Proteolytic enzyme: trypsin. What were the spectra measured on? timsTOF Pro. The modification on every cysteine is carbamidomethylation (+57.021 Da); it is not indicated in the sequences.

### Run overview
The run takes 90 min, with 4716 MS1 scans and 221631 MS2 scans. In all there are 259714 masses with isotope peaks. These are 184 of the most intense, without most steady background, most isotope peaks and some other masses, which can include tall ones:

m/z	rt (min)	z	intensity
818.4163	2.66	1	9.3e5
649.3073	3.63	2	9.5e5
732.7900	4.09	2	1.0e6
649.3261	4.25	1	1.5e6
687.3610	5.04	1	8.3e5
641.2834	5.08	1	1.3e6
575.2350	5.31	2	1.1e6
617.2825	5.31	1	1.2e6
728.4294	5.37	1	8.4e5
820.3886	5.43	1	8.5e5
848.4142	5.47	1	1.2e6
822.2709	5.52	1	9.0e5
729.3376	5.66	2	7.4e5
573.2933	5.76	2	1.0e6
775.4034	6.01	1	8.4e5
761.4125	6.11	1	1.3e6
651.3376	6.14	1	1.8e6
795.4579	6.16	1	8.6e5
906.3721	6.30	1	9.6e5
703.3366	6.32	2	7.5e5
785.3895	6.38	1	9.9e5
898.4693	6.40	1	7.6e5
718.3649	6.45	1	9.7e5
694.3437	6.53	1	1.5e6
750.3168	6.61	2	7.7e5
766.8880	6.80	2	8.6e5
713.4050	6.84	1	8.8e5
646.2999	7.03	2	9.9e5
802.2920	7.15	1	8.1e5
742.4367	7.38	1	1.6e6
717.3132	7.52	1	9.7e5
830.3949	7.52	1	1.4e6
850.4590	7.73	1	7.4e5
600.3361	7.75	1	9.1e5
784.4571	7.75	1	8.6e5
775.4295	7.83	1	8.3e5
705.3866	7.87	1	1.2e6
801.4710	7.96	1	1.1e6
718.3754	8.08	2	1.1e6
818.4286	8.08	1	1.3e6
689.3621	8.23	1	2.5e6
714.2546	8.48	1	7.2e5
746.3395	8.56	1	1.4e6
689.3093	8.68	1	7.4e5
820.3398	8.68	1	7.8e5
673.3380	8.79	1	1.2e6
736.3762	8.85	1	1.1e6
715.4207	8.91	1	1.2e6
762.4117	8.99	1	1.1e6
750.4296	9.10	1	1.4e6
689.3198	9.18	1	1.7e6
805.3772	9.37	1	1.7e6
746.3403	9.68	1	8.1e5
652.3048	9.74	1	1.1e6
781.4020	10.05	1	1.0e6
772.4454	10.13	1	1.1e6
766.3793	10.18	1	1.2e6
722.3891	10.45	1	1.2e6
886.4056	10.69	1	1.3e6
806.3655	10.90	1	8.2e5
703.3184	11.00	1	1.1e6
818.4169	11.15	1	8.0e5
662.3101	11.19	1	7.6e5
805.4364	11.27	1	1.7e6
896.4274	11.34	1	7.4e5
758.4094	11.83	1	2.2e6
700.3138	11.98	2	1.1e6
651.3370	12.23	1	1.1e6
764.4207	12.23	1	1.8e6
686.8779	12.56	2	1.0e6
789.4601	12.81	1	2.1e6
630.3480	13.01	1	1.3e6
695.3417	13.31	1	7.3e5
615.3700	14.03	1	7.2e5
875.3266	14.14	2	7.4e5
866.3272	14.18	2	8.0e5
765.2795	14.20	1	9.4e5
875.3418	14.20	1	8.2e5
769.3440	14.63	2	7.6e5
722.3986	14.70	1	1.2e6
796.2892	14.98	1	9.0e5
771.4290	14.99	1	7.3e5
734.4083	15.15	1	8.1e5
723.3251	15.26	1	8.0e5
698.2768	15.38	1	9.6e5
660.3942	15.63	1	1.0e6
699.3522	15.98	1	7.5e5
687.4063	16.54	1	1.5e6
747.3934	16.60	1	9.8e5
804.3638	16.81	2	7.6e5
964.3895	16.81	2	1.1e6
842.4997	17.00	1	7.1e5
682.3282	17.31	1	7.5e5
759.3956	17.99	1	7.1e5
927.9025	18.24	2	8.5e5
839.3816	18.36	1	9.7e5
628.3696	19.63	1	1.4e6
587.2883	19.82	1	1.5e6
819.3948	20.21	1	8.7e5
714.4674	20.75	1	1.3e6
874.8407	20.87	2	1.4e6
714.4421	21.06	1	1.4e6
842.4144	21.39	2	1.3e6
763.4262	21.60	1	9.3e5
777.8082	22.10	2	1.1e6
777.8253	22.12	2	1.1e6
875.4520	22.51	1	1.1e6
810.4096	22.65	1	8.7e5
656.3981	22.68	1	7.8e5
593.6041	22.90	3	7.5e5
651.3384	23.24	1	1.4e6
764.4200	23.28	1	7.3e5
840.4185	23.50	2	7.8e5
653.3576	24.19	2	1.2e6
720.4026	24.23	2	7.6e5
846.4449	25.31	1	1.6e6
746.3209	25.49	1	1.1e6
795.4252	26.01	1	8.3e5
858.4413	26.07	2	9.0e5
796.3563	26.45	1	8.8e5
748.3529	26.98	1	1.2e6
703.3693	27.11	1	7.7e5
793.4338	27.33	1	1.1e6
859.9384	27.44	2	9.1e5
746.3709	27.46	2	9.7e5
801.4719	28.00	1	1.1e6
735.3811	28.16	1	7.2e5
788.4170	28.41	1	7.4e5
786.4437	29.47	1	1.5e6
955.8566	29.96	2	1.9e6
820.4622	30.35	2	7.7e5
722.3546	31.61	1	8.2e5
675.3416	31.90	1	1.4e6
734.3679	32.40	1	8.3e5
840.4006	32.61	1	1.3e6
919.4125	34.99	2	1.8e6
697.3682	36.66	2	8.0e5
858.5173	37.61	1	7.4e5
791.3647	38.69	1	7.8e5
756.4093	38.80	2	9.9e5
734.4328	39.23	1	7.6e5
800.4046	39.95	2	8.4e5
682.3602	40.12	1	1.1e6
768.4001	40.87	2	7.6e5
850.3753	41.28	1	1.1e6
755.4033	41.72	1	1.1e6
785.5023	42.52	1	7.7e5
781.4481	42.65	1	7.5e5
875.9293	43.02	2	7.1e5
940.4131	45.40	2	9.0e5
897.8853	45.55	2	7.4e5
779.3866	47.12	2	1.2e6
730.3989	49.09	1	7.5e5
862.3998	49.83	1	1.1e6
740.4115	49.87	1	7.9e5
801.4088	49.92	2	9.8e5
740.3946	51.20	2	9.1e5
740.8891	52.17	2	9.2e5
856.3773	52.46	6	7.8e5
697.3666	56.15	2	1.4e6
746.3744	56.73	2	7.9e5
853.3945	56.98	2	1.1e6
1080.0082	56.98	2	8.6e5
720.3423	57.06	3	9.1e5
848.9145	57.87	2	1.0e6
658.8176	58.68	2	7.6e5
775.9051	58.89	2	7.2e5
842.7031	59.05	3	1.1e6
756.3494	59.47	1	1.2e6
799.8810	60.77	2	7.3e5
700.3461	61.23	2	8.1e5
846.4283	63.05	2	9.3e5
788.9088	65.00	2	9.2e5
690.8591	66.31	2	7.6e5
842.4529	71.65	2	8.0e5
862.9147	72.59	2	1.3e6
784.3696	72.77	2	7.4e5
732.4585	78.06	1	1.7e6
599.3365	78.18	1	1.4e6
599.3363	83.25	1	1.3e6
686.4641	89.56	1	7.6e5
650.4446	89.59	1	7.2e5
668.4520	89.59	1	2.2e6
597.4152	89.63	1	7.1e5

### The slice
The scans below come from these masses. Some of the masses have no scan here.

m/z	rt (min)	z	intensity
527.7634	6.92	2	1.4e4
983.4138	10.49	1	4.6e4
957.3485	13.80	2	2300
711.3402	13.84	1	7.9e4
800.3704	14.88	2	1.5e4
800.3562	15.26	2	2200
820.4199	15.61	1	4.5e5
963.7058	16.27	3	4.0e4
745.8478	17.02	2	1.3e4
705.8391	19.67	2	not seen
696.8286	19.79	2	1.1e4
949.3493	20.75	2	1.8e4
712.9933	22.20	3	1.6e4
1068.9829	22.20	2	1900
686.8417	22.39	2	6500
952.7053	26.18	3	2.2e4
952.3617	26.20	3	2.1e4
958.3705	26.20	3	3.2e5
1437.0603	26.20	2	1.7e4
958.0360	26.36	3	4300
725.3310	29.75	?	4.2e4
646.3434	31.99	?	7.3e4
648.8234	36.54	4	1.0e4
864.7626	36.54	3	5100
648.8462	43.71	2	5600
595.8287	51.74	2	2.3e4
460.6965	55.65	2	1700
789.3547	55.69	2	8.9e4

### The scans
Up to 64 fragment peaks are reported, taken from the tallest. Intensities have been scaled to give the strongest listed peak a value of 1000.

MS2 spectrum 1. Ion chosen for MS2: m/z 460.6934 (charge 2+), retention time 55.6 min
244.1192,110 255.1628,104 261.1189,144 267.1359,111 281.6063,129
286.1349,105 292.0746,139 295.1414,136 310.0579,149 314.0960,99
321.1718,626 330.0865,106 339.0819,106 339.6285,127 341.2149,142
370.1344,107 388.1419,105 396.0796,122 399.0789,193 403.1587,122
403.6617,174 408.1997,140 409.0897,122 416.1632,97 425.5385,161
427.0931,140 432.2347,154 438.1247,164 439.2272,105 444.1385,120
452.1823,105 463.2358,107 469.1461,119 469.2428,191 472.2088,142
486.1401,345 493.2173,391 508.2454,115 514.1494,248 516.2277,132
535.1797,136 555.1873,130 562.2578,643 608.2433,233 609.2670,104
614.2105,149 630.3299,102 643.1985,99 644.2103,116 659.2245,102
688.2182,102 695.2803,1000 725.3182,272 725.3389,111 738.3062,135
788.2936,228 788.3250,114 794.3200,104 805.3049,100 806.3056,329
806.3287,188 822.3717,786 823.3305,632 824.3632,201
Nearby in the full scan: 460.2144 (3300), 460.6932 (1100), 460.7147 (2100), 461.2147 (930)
Peptide: PQSDGDSSK
Posterior probability: 99%
Close rivals: none in contention
Assignments:
695.2803,y7+
823.3305,y8+
321.1718,y3+
493.2173,y5+
806.3056,y8-NH3+
608.2433,y6+
339.6285,y7-NH3++
388.1419,internal-QSDG
452.1823,p-NH3++

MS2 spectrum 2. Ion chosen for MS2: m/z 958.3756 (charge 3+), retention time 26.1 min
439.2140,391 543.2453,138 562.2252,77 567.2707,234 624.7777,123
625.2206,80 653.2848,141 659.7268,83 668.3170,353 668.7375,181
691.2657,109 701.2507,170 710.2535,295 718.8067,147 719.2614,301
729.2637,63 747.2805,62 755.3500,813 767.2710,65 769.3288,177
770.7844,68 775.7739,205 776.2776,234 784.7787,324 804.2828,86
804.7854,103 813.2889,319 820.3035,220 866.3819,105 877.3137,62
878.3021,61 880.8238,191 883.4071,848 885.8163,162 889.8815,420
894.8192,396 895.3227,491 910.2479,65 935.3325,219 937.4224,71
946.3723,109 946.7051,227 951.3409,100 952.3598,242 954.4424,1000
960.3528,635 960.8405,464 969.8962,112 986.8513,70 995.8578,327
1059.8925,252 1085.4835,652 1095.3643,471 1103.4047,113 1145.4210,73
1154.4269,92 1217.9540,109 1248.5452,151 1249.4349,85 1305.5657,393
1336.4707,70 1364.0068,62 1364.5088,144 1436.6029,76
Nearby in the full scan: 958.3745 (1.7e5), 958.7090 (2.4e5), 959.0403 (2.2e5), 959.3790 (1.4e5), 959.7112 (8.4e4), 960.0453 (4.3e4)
Peptide: GKDTCEEDCPGSTMGYMAQSTQYEK
Posterior probability: 99%
Close rivals: none in contention
Assignments:
954.4424,y8+
883.4071,y7+
755.3500,y6+
1085.4835,y9+
895.3227,b16++ 13C
1095.3643,b9+
889.8815,y16++
894.8192,b16++
1305.5657,y11+
439.2140,y3+
668.3170,y5+
995.8578,b18++
784.7787,b14++
813.2889,b15++
719.2614,b13++
710.2535,b13-H2O++
1059.8925,b19++
567.2707,y4+
776.2776,b14-H2O++ 13C
820.3035,b7+
935.3325,b8+
775.7739,b14-H2O++
668.7375,b12++
769.3288,y13++
885.8163,b16-H2O++
1248.5452,y10+
718.8067,y12++
1364.5088,b24++ 13C
653.2848,y11++
543.2453,y9++
624.7777,y10++
1103.4047,b20++
969.8962,y17++
1217.9540,b22++
691.2657,b6+
866.3819,y7-NH3+
804.7854,b15-H2O++ 13C
951.3409,b17-H2O++
804.2828,b15-H2O++
1249.4349,b11+
659.7268,b12-H2O++
625.2206,b11++
562.2252,b5+
1436.6029,y12+
1145.4210,b21-NH3++
937.4224,y8-NH3+
1336.4707,b12+
986.8513,b18-H2O++
1364.0068,b24++

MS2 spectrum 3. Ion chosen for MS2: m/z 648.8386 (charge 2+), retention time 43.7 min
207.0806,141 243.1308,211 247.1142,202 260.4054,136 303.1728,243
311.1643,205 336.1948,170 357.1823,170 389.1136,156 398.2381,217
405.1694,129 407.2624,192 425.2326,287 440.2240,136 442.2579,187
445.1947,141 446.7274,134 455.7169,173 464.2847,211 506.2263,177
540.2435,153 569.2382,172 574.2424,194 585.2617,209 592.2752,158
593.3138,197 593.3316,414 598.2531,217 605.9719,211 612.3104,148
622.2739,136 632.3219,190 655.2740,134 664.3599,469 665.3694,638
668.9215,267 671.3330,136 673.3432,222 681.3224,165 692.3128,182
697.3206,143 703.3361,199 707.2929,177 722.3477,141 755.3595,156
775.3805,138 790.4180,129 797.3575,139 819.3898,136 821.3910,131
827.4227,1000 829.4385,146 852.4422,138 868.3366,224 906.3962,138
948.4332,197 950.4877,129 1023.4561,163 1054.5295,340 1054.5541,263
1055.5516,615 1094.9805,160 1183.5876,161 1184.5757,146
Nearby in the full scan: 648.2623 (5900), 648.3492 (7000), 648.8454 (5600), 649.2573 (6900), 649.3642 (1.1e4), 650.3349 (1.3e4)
Peptide: IENIYAEGFIK
Posterior probability: 99%
Close rivals: none in contention
Assignments:
827.4227,y7+
664.3599,y6+
593.3316,y5+
1054.5541,y9+
243.1308,b2+
464.2847,y4+
407.2624,y3+
1183.5876,y10+

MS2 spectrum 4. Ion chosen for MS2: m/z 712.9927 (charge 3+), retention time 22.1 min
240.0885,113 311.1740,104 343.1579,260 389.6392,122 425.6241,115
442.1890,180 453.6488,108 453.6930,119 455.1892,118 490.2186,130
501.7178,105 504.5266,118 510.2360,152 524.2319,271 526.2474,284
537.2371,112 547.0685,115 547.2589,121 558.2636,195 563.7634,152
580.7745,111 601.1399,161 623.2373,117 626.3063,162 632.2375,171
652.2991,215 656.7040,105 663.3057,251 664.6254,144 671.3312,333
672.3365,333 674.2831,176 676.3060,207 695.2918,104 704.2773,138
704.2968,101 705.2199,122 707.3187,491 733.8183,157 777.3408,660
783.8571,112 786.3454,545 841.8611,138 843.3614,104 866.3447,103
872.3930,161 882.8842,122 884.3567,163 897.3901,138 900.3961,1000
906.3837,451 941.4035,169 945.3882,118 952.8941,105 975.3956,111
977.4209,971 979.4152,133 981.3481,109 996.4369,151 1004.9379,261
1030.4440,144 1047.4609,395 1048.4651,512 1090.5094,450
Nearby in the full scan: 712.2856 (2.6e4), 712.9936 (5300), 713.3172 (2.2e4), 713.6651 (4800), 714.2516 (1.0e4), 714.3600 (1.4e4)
Peptide: KAEQDVDNFLAENHSYEK
Posterior probability: 99%
Close rivals: none in contention
Assignments:
900.3961,b8+
977.4209,y8+
777.3408,y6+
786.3454,b7+
1048.4651,b9+ 13C
707.3187,p-NH3+++
906.3837,y7+
1090.5094,y9+
1047.4609,b9+
671.3312,b6+
526.2474,y4+
524.2319,b9++
1004.9379,y17++
343.1579,internal-QDV
663.3057,y5+
676.3060,y11++
442.1890,b8-NH3++
733.8183,y12++
996.4369,y17-NH3++
1030.4440,b9-NH3+
453.6930,y7++
537.2371,y9-NH3++
580.7745,b10++
311.1740,b3-H2O+

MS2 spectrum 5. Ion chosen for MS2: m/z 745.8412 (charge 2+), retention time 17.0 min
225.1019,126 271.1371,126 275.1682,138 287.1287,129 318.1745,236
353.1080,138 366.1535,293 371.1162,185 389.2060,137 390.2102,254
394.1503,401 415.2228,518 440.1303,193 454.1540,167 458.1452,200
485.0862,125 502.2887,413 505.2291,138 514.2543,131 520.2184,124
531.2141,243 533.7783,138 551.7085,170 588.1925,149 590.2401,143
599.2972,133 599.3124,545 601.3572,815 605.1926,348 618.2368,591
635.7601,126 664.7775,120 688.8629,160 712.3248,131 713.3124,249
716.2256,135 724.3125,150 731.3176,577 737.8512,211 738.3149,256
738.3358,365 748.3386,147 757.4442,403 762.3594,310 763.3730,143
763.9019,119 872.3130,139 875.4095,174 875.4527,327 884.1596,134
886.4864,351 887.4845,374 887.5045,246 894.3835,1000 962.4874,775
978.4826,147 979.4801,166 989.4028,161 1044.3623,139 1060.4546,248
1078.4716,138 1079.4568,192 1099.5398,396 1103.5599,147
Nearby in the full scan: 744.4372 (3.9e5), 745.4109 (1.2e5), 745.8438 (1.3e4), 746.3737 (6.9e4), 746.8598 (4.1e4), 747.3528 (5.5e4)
Peptide: EDGSSEEGVVINAGK
Posterior probability: 90%
Close rivals: none in contention
Assignments:
601.3572,y6+
502.2887,y5+
757.4442,y8+
887.4845,y9+ 13C
886.4864,y9+
605.1926,b6+
458.1452,b5-H2O+
371.1162,b4-H2O+
989.4028,b10+
872.3130,b9-H2O+
275.1682,y3+
389.2060,y4+
716.2256,b7-H2O+

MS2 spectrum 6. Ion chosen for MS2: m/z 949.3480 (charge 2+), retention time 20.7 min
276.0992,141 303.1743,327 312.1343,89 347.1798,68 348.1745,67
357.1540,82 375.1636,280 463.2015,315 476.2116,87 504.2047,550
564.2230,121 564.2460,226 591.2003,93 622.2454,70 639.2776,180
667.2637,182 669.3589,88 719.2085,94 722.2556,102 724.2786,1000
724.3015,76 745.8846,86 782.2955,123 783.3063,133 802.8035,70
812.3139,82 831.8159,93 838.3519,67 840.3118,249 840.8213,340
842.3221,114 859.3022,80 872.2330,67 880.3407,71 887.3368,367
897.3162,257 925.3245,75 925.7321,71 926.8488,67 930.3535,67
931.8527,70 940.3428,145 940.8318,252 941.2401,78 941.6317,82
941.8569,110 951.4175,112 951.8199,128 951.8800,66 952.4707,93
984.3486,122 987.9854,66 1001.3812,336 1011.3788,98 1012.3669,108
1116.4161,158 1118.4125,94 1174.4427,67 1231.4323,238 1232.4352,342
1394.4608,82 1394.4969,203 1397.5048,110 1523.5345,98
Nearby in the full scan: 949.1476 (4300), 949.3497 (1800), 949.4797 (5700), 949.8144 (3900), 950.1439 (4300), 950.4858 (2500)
Peptide: SMGVEYDDNYCTCQR
Posterior probability: 99%
Close rivals: none in contention
Assignments:
724.2786,y5+
504.2047,b5+
887.3368,y6+
1232.4352,y9+ 13C
1001.3812,y7+
303.1743,y2+
463.2015,y3+
375.1636,b4+
897.3162,b8+
940.8318,p-NH3++
840.3118,y13++
1231.4323,y9+
564.2460,y4+
1394.4969,y10+
667.2637,b6+
639.2776,a6+
1116.4161,y8+
940.3428,p-H2O++
276.0992,b3+
782.2955,b7+
984.3486,y7-NH3+
1523.5345,y11+
1011.3788,b9+
831.8159,y13-NH3++
476.2116,a5+
357.1540,b4-H2O+
802.8035,y12-H2O++
1174.4427,b10+

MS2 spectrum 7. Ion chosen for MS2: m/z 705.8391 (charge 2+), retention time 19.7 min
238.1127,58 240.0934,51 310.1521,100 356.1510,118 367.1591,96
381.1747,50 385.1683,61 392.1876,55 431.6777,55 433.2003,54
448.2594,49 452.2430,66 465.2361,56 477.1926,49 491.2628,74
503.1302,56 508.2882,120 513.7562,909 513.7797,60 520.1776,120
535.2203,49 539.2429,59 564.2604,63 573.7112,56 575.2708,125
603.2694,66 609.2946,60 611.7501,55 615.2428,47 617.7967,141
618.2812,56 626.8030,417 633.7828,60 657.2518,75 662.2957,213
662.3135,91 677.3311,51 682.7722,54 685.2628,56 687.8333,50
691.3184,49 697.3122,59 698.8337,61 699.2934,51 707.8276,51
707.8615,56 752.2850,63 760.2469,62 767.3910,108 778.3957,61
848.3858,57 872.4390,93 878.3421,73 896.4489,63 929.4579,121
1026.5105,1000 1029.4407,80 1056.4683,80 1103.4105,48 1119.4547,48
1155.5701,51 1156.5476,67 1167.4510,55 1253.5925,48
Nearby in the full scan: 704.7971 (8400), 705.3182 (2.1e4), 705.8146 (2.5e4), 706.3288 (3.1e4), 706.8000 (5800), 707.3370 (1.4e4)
Peptide: GTPEPGPLSAAEER
Posterior probability: 99%
Close rivals: none in contention
Assignments:
1026.5105,y10+
513.7562,y10++
626.8030,y12++
617.7967,y12-H2O++
575.2708,y5+
929.4579,y9+
367.1591,b4-H2O+
872.4390,y8+
662.3135,y6+
452.2430,internal-PGPLS
385.1683,b4+
539.2429,b6+
238.1127,b3-H2O+
465.2361,y9++
618.2812,b7-H2O+
433.2003,y3+
677.3311,y13++
1155.5701,y11+
381.1747,internal-PEPG

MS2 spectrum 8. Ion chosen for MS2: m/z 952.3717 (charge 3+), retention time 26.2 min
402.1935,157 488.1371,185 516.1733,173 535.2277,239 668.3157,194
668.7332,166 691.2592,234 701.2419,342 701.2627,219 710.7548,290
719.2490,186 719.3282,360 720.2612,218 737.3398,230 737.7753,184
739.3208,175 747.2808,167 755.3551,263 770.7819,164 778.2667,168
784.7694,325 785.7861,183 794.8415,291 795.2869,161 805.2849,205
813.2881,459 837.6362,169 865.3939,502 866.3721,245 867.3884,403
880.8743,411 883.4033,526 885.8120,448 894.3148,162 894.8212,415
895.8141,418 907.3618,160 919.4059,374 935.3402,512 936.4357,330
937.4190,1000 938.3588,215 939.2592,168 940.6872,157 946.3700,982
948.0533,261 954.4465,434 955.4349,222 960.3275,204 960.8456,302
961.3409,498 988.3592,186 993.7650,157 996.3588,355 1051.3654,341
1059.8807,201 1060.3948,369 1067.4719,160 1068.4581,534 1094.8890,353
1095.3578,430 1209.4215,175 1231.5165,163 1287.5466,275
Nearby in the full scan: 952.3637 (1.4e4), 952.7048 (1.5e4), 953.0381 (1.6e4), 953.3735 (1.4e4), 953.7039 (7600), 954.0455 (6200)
Peptide: unassigned

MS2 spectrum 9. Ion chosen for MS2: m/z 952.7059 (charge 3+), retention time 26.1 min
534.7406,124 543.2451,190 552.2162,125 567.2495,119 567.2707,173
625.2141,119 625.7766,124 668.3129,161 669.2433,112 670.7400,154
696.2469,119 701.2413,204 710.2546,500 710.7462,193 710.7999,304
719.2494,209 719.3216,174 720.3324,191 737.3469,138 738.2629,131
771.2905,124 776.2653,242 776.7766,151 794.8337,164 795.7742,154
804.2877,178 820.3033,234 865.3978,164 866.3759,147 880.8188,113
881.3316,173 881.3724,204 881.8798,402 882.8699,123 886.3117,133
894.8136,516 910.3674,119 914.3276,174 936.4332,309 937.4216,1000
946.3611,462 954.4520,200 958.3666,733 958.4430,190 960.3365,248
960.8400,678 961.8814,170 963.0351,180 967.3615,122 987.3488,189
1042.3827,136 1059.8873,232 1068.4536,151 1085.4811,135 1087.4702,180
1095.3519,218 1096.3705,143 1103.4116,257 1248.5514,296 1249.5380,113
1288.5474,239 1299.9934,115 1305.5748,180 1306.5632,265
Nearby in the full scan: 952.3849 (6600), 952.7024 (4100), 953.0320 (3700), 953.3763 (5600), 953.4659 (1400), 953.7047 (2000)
Peptide: unknown

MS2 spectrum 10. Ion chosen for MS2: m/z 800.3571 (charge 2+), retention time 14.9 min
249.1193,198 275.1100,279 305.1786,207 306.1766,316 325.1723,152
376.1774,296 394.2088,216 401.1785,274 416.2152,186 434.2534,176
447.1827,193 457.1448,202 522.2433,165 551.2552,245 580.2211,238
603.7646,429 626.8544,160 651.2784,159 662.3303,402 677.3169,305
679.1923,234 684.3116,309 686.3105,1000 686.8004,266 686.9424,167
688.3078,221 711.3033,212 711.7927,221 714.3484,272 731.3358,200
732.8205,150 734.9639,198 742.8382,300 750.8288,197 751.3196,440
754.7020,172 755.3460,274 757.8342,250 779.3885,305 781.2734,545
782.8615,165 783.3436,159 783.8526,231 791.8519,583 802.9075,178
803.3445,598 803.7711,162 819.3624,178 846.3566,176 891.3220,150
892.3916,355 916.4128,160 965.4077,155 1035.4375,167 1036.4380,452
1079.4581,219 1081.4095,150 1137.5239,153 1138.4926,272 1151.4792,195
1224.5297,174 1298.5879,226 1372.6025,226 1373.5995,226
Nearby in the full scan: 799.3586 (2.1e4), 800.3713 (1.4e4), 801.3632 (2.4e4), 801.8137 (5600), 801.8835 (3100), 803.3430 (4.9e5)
Peptide: VEFSTSGHAYTDTGK
Posterior probability: 99%
Close rivals: none in contention
Assignments:
686.3105,y13++
791.8519,p-NH3++
1036.4380,y10+
603.7646,y12-H2O++
892.3916,y8+
684.3116,y6+
677.3169,y13-H2O++
376.1774,b3+
755.3460,y7+
1079.4581,b10+
305.1786,y3+
750.8288,y14++
1224.5297,y12+
916.4128,b9+
651.2784,b6+
1137.5239,y11+

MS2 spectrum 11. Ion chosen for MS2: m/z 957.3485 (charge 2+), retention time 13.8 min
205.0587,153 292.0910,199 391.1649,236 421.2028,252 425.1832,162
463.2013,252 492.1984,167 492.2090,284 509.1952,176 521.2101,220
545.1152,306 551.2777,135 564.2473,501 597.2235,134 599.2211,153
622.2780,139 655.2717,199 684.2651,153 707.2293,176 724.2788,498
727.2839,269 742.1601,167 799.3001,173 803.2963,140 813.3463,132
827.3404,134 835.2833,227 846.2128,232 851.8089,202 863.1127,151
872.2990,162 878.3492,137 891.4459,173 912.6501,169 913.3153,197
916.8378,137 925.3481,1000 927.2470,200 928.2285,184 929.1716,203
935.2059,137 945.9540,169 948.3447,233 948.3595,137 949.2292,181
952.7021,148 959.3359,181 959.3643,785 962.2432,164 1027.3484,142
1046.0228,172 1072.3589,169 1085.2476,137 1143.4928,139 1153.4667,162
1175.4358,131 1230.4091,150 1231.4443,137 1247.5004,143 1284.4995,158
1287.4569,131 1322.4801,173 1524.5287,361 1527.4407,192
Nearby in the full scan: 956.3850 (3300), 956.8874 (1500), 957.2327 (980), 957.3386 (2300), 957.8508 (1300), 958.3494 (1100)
Compared with scan 6, this peptide measures about 16.00 Da heavier. Shared peaks include scan 6's y3+, y4+, y5+ and y9+. Shifted by that mass: that scan's b4+ to 391.1649, b8+ to 913.3153.
Peptide: SM(ox)GVEYDDNYCTCQR
Posterior probability: 99%
Close rivals: none in contention
Assignments:
925.3481,p-CH4SO++
564.2473,y4+
724.2788,y5+
463.2013,y3+
391.1649,b4+
292.0910,b3+
913.3153,b8+
492.1984,y7-H2O++
1027.3484,b9+
803.2963,y12-NH3++
948.3595,p-H2O++
1231.4443,y9+

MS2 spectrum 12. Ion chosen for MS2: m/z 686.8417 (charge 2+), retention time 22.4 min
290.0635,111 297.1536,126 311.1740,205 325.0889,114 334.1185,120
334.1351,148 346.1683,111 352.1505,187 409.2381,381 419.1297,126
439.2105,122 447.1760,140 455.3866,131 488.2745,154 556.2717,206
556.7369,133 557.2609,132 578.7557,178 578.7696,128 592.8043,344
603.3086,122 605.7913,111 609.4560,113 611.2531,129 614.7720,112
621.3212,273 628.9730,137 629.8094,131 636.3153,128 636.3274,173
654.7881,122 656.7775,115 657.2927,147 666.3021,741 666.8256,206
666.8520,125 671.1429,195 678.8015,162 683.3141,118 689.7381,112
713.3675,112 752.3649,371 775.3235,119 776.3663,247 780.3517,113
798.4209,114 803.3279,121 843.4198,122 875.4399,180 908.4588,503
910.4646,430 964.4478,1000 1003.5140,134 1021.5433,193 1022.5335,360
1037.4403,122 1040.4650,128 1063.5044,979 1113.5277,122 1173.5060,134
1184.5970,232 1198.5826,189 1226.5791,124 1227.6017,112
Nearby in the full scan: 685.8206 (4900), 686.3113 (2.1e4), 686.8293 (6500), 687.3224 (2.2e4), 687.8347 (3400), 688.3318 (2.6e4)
Peptide: TSYLMRPDVYK
Posterior probability: 99%
Close rivals: none in contention
Assignments:
964.4478,b8+
1063.5044,b9+
908.4588,y7+
409.2381,y3+
752.3649,b6+
592.8043,y9++
621.3212,y5+
1184.5970,y9+
1021.5433,y8+
1198.5826,a10+
352.1505,b3+
636.3274,y10++
334.1351,b3-H2O+
1003.5140,y8-H2O+
1226.5791,b10+
603.3086,y5-H2O+

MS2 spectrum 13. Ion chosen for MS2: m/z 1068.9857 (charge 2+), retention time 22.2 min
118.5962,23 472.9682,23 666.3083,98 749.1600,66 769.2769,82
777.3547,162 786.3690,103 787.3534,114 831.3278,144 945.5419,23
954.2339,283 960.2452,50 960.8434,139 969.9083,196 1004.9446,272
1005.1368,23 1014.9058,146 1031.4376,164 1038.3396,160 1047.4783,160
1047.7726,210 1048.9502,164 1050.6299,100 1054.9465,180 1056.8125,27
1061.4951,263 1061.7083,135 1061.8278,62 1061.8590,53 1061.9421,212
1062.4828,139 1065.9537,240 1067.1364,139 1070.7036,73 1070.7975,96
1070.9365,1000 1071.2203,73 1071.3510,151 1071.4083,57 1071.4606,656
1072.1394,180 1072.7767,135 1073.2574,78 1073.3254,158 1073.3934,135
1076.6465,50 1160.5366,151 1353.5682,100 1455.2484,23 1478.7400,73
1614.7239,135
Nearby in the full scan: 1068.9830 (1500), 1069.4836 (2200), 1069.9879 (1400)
The same neutral mass as scan 4, at another charge and at about the same time. The peaks in common include that scan's b9+, y6+ and y17++.
Peptide: KAEQDVDNFLAENHSYEK
Posterior probability: 90%
Close rivals: none in contention
Assignments:
1004.9446,y17++
777.3547,y6+
1047.4783,b9+
1160.5366,b10+
786.3690,b7+

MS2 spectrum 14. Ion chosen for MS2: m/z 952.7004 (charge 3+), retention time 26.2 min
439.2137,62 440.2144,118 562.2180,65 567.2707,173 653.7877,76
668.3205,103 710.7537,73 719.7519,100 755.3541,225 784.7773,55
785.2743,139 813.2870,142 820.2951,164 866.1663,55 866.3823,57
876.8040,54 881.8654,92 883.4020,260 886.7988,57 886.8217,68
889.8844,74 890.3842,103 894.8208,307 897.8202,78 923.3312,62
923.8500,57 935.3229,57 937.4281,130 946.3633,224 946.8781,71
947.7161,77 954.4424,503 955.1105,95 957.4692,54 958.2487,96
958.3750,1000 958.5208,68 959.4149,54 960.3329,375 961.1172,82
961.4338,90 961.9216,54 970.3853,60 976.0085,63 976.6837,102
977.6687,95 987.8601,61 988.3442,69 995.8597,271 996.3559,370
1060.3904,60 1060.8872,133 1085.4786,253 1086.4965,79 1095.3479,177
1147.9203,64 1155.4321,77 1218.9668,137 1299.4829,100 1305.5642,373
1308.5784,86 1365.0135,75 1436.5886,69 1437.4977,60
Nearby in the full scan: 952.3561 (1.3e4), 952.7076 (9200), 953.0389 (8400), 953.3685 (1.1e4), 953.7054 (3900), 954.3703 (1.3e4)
Peptide: unknown

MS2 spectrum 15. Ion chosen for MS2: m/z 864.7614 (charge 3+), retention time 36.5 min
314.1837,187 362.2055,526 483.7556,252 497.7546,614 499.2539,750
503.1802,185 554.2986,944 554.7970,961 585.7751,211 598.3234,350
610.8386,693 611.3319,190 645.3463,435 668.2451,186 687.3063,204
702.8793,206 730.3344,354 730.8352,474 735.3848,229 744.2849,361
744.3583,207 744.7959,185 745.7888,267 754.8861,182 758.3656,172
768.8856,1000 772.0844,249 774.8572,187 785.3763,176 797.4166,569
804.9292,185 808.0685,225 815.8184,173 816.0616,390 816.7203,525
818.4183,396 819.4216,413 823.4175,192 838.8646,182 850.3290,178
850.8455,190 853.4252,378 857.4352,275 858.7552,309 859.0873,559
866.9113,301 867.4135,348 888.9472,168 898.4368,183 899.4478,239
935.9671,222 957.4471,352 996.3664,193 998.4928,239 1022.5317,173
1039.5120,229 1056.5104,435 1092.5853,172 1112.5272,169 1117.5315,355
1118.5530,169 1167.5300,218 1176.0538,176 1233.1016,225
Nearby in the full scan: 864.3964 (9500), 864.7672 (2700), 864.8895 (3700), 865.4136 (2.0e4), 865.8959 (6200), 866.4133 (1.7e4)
Peptide: KLQCVDLHIISNDVCAQVHSQK
Posterior probability: 99%
Close rivals: none in contention
Assignments:
768.8856,b13++
554.7970,b9++ 13C
554.2986,b9++
499.2539,y4+
610.8386,b10++
497.7546,b8++
797.4166,y7+
859.0873,p-NH3+++
645.3463,b11-H2O++
1056.5104,y9+
818.4183,b14++
957.4471,y8+
598.3234,y5+
858.7552,p-H2O+++
857.4352,b7+
1167.5300,y20-NH3++
744.3583,b6+
611.3319,b5-H2O+
898.4368,b15++
1176.0538,y20++

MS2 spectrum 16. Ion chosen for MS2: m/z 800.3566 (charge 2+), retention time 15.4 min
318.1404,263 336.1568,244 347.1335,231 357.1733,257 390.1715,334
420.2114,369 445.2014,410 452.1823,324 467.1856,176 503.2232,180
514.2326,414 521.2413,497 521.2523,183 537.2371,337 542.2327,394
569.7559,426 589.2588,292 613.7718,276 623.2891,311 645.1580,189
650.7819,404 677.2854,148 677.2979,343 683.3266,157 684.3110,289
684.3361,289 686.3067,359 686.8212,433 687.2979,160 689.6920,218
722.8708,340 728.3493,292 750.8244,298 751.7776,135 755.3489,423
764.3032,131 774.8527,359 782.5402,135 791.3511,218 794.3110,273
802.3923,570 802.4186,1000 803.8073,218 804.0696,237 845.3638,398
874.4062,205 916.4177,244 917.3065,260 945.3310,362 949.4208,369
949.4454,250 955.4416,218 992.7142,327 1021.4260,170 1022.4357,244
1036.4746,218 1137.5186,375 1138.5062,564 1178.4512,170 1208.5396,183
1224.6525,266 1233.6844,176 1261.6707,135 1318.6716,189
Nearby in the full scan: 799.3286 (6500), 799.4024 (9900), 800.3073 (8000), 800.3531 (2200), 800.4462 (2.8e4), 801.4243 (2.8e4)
The same precursor as scan 10. Recurring here: that scan's b9+, y6+, y7+, y11+, y13++ and y14++.
Peptide: VEFSTSGHAYTDTGK
Posterior probability: 99%
Close rivals: none in contention
Assignments:
755.3489,y7+
445.2014,b4-H2O+
845.3638,b8+
1137.5186,y11+
420.2114,y4+
686.3067,y13++
677.2979,y13-H2O++
750.8244,y14++
684.3110,y6+
949.4454,y9+
916.4177,b9+
791.3511,p-H2O++
1036.4746,y10+
874.4062,y8-H2O+
521.2523,y5+

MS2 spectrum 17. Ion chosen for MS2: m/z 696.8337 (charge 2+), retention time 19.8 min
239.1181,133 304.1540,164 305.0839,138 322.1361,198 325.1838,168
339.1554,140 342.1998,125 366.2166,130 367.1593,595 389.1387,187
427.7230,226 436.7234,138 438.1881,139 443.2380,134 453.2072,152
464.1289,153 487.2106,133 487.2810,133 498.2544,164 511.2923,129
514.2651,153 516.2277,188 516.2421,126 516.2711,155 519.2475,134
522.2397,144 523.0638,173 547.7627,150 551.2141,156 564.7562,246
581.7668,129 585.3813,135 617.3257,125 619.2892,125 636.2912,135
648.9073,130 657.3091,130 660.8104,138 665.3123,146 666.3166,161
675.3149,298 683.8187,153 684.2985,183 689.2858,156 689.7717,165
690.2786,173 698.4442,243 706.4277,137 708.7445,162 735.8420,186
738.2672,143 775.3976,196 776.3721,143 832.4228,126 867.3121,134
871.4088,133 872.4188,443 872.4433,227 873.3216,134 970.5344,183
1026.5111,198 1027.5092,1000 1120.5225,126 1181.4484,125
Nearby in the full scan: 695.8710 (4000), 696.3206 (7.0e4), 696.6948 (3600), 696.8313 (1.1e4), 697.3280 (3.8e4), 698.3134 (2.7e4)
Peptide: GT(-h2o)PEPGPLSAAEER
Posterior probability: 20%
Close rivals: GTPE(-h2o)PGPLSAAEER (10%)
The fragments leave the site open.
Assignments for the leading candidate:
367.1593,b4+
872.4433,y8+
427.7230,y8-H2O++
1026.5111,y10+
775.3976,y7+
304.1540,y2+
436.7234,y8++
487.2106,y4-NH3+

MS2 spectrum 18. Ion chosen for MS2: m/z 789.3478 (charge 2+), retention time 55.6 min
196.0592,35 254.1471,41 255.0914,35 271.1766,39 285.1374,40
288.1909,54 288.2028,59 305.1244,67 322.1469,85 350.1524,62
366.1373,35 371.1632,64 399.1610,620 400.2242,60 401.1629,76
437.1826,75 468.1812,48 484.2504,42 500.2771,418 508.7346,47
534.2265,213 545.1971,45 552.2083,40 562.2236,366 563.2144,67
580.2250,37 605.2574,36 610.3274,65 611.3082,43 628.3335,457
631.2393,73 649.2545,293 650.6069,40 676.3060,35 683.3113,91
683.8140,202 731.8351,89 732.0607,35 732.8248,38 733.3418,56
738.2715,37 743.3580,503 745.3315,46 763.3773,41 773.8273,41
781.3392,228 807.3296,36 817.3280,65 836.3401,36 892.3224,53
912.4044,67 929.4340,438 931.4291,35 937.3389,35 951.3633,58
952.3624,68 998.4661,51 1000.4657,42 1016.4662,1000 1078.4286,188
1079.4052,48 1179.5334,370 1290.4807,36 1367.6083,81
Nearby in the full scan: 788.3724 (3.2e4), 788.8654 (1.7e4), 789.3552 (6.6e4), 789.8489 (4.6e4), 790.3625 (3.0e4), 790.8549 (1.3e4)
Peptide: DPWYSWDQPDLR
Posterior probability: 99%
Close rivals: none in contention
Assignments:
1016.4662,y8+
399.1610,b3+
743.3580,y6+
628.3335,y5+
929.4340,y7+
500.2771,y4+
1179.5334,y9+
562.2236,b4+
649.2545,b5+
534.2265,a4+
1078.4286,b8+
683.3113,y10++
731.8351,y11++
631.2393,b5-H2O+
912.4044,y7-NH3+
610.3274,y5-H2O+
817.3280,b6-H2O+
371.1632,a3+
288.2028,y2+
998.4661,y8-H2O+
508.7346,y8++
611.3082,y5-NH3+
271.1766,y2-NH3+
1290.4807,b10+

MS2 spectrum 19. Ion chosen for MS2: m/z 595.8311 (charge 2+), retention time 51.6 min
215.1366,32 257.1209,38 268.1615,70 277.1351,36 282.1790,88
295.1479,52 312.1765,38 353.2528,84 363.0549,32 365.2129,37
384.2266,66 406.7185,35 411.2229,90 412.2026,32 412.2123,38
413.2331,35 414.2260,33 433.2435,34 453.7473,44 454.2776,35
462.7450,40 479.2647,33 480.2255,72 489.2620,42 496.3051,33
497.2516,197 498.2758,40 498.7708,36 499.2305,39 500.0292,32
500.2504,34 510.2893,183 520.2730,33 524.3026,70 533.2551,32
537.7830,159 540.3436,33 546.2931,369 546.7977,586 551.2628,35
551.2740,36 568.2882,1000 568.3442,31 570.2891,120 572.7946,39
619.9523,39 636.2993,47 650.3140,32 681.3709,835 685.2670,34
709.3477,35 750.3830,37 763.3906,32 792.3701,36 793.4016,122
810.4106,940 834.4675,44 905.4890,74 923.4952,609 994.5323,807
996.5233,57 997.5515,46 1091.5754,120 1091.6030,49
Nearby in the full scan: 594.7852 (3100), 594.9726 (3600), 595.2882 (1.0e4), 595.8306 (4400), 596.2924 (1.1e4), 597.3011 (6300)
Peptide: VPALEIANAHR
Posterior probability: 99%
Close rivals: none in contention
Assignments:
568.2882,y5+
810.4106,y7+
681.3709,y6+
994.5323,y9+
923.4952,y8+
546.2931,y10++
497.2516,y4+
510.2893,b5+
537.7830,y10-NH3++
1091.5754,y10+
282.1790,internal-PAL
905.4890,y8-H2O+
480.2255,y4-NH3+
268.1615,b3+
524.3026,internal-PALEI
295.1479,y2-NH3+
489.2620,y9-NH3++
312.1765,y2+
257.1209,internal-ANA
551.2628,y5-NH3+

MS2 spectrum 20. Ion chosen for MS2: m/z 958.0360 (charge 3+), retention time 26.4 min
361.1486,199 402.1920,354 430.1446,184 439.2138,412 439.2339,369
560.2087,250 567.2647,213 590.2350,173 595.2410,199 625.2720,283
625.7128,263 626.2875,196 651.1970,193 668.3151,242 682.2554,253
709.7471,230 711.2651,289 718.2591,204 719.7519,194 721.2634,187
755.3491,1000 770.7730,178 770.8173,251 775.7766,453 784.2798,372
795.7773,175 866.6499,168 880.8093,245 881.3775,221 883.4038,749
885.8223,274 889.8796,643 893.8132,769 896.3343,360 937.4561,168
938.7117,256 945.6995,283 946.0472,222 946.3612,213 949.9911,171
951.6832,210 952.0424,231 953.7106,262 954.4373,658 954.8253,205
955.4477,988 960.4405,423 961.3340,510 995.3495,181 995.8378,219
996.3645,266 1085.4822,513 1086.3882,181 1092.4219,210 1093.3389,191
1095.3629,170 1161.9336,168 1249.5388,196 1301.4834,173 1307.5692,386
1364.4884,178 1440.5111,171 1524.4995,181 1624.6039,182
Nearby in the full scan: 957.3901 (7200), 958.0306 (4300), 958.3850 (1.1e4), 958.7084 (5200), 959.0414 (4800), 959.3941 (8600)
Peptide: unknown

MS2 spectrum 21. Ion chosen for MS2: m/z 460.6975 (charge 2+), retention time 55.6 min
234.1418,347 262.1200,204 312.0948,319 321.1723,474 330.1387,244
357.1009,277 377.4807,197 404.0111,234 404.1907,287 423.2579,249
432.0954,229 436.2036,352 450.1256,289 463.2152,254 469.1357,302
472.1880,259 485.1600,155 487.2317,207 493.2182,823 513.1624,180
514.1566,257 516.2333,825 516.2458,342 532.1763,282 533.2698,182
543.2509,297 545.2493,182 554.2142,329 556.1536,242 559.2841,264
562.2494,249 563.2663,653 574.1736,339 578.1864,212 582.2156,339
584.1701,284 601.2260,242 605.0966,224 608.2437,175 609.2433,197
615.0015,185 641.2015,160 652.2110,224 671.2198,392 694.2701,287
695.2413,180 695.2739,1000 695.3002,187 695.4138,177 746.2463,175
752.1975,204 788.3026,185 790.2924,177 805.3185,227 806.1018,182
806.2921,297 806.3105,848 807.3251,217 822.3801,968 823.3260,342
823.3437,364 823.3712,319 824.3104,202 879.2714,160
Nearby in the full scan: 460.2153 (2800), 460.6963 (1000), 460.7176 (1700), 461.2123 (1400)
Same precursor as scan 1 and at about the same time. Shared peaks include that scan's y3+, y5+, y6+, y7+ and y8+.
Peptide: PQSDGDSSK
Posterior probability: 99%
Close rivals: none in contention
Assignments:
695.2739,y7+
806.3105,y8-NH3+
493.2182,y5+
321.1723,y3+
234.1418,y2+
823.3260,y8+
805.3185,y8-H2O+
608.2437,y6+

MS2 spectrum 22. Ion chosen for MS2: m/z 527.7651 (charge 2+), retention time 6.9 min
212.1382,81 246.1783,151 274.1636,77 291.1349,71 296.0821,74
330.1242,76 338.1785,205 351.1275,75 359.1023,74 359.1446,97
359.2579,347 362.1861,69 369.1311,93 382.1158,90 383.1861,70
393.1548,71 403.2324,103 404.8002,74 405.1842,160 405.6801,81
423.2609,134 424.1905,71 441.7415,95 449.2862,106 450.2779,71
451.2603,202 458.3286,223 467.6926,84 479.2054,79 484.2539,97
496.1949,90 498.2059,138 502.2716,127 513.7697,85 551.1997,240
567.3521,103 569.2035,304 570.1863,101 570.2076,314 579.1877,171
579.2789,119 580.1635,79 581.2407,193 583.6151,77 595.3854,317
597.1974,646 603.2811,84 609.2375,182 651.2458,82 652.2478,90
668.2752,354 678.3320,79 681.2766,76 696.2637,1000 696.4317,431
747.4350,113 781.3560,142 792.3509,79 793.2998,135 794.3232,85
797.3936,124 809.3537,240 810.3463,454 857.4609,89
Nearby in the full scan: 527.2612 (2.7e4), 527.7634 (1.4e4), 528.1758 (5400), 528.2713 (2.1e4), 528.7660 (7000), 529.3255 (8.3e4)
Peptide: DT(-h2o)CTHVLVK
Posterior probability: 50%
Close rivals: D(-h2o)TCTHVLVK (35%)
The fragments leave the site open.
Assignments for the leading candidate:
696.2637,b6+
597.1974,b5+
696.4317,y6+
668.2752,a6+
359.2579,y3+
595.3854,y5+
569.2035,a5+
809.3537,b7+
458.3286,y4+
338.1785,internal-THV
451.2603,internal-THVL
579.1877,b5-H2O+
405.1842,b7++
246.1783,y2+
781.3560,a7+
498.2059,internal-CTHV
359.1023,b3+

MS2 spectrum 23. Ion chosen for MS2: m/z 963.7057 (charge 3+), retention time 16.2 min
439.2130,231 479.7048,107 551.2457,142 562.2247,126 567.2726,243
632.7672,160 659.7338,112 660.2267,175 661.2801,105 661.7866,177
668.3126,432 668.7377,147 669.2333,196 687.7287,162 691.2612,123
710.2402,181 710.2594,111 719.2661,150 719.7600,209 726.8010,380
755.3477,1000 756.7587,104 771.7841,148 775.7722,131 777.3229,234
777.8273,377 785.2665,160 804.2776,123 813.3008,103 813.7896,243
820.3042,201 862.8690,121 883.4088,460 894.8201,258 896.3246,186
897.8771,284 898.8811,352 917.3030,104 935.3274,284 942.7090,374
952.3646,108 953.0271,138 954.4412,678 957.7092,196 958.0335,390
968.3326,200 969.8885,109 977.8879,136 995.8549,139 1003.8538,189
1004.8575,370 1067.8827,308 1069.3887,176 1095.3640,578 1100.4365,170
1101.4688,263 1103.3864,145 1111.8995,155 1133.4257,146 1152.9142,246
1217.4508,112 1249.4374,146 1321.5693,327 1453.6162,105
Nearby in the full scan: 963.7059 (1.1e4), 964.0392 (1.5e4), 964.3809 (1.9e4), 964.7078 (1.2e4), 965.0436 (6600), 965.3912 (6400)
Compared with scan 2, the neutral mass is about 15.99 Da heavier. Recurring here: that scan's b15++, b16++, y3+, y4+, y5+, y6+, y7+ and y8+. Moved by the same mass, divided by the ion's charge: that scan's b18++ to 1003.8538, b19++ to 1067.8827, y9+ to 1101.4688, y9++ to 551.2457, y10++ to 632.7672.
Peptide: GKDTCEEDCPGSTMGYM(ox)AQSTQYEK
Posterior probability: 99%
Close rivals: none in contention
Assignments:
755.3477,y6+
954.4412,y8+
1095.3640,b9+
883.4088,y7+
668.3126,y5+
958.0335,p-NH3+++
726.8010,y12++
777.8273,y13++ 13C
1321.5693,y11+
1067.8827,b19++
897.8771,y16++
935.3274,b8+
1101.4688,y9+
894.8201,b16++
1152.9142,b21-H2O++
567.2726,y4+
777.3229,y13++
439.2130,y3+
820.3042,b7+
968.3326,b17++
669.2333,b12++ 13C
957.7092,p-H2O+++
1003.8538,b18++
660.2267,b12-NH3++
632.7672,y10++
719.2661,b13++
668.7377,b12++
1249.4374,b11+
551.2457,y9++
977.8879,y17++
775.7722,b14-H2O++
562.2247,b5+
691.2612,b6+
804.2776,b15-H2O++
659.7338,b12-H2O++
1217.4508,b22-NH3++
710.2594,b13-H2O++
661.2801,y11++
917.3030,b8-H2O+
813.3008,b15++

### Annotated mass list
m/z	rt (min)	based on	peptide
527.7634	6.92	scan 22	DT(-h2o)CTHVLVK (site uncertain)
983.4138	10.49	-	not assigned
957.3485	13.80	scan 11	SM(ox)GVEYDDNYCTCQR
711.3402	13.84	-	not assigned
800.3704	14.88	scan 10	VEFSTSGHAYTDTGK
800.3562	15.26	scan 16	VEFSTSGHAYTDTGK
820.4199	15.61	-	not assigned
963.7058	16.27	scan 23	GKDTCEEDCPGSTMGYM(ox)AQSTQYEK
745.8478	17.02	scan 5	EDGSSEEGVVINAGK
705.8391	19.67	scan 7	GTPEPGPLSAAEER
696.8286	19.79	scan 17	GT(-h2o)PEPGPLSAAEER (only a guess)
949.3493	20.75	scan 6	SMGVEYDDNYCTCQR
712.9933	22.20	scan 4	KAEQDVDNFLAENHSYEK
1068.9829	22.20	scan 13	KAEQDVDNFLAENHSYEK
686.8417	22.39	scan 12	TSYLMRPDVYK
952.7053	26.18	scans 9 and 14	not assigned
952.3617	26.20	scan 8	not assigned
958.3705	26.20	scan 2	GKDTCEEDCPGSTMGYMAQSTQYEK
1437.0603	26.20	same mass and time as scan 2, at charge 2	GKDTCEEDCPGSTMGYMAQSTQYEK
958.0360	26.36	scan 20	not assigned
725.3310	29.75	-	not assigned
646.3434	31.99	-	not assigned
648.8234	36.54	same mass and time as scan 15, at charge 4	KLQCVDLHIISNDVCAQVHSQK
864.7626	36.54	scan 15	KLQCVDLHIISNDVCAQVHSQK
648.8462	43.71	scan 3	IENIYAEGFIK
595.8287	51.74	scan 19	VPALEIANAHR
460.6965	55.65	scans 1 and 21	PQSDGDSSK
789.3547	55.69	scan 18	DPWYSWDQPDLR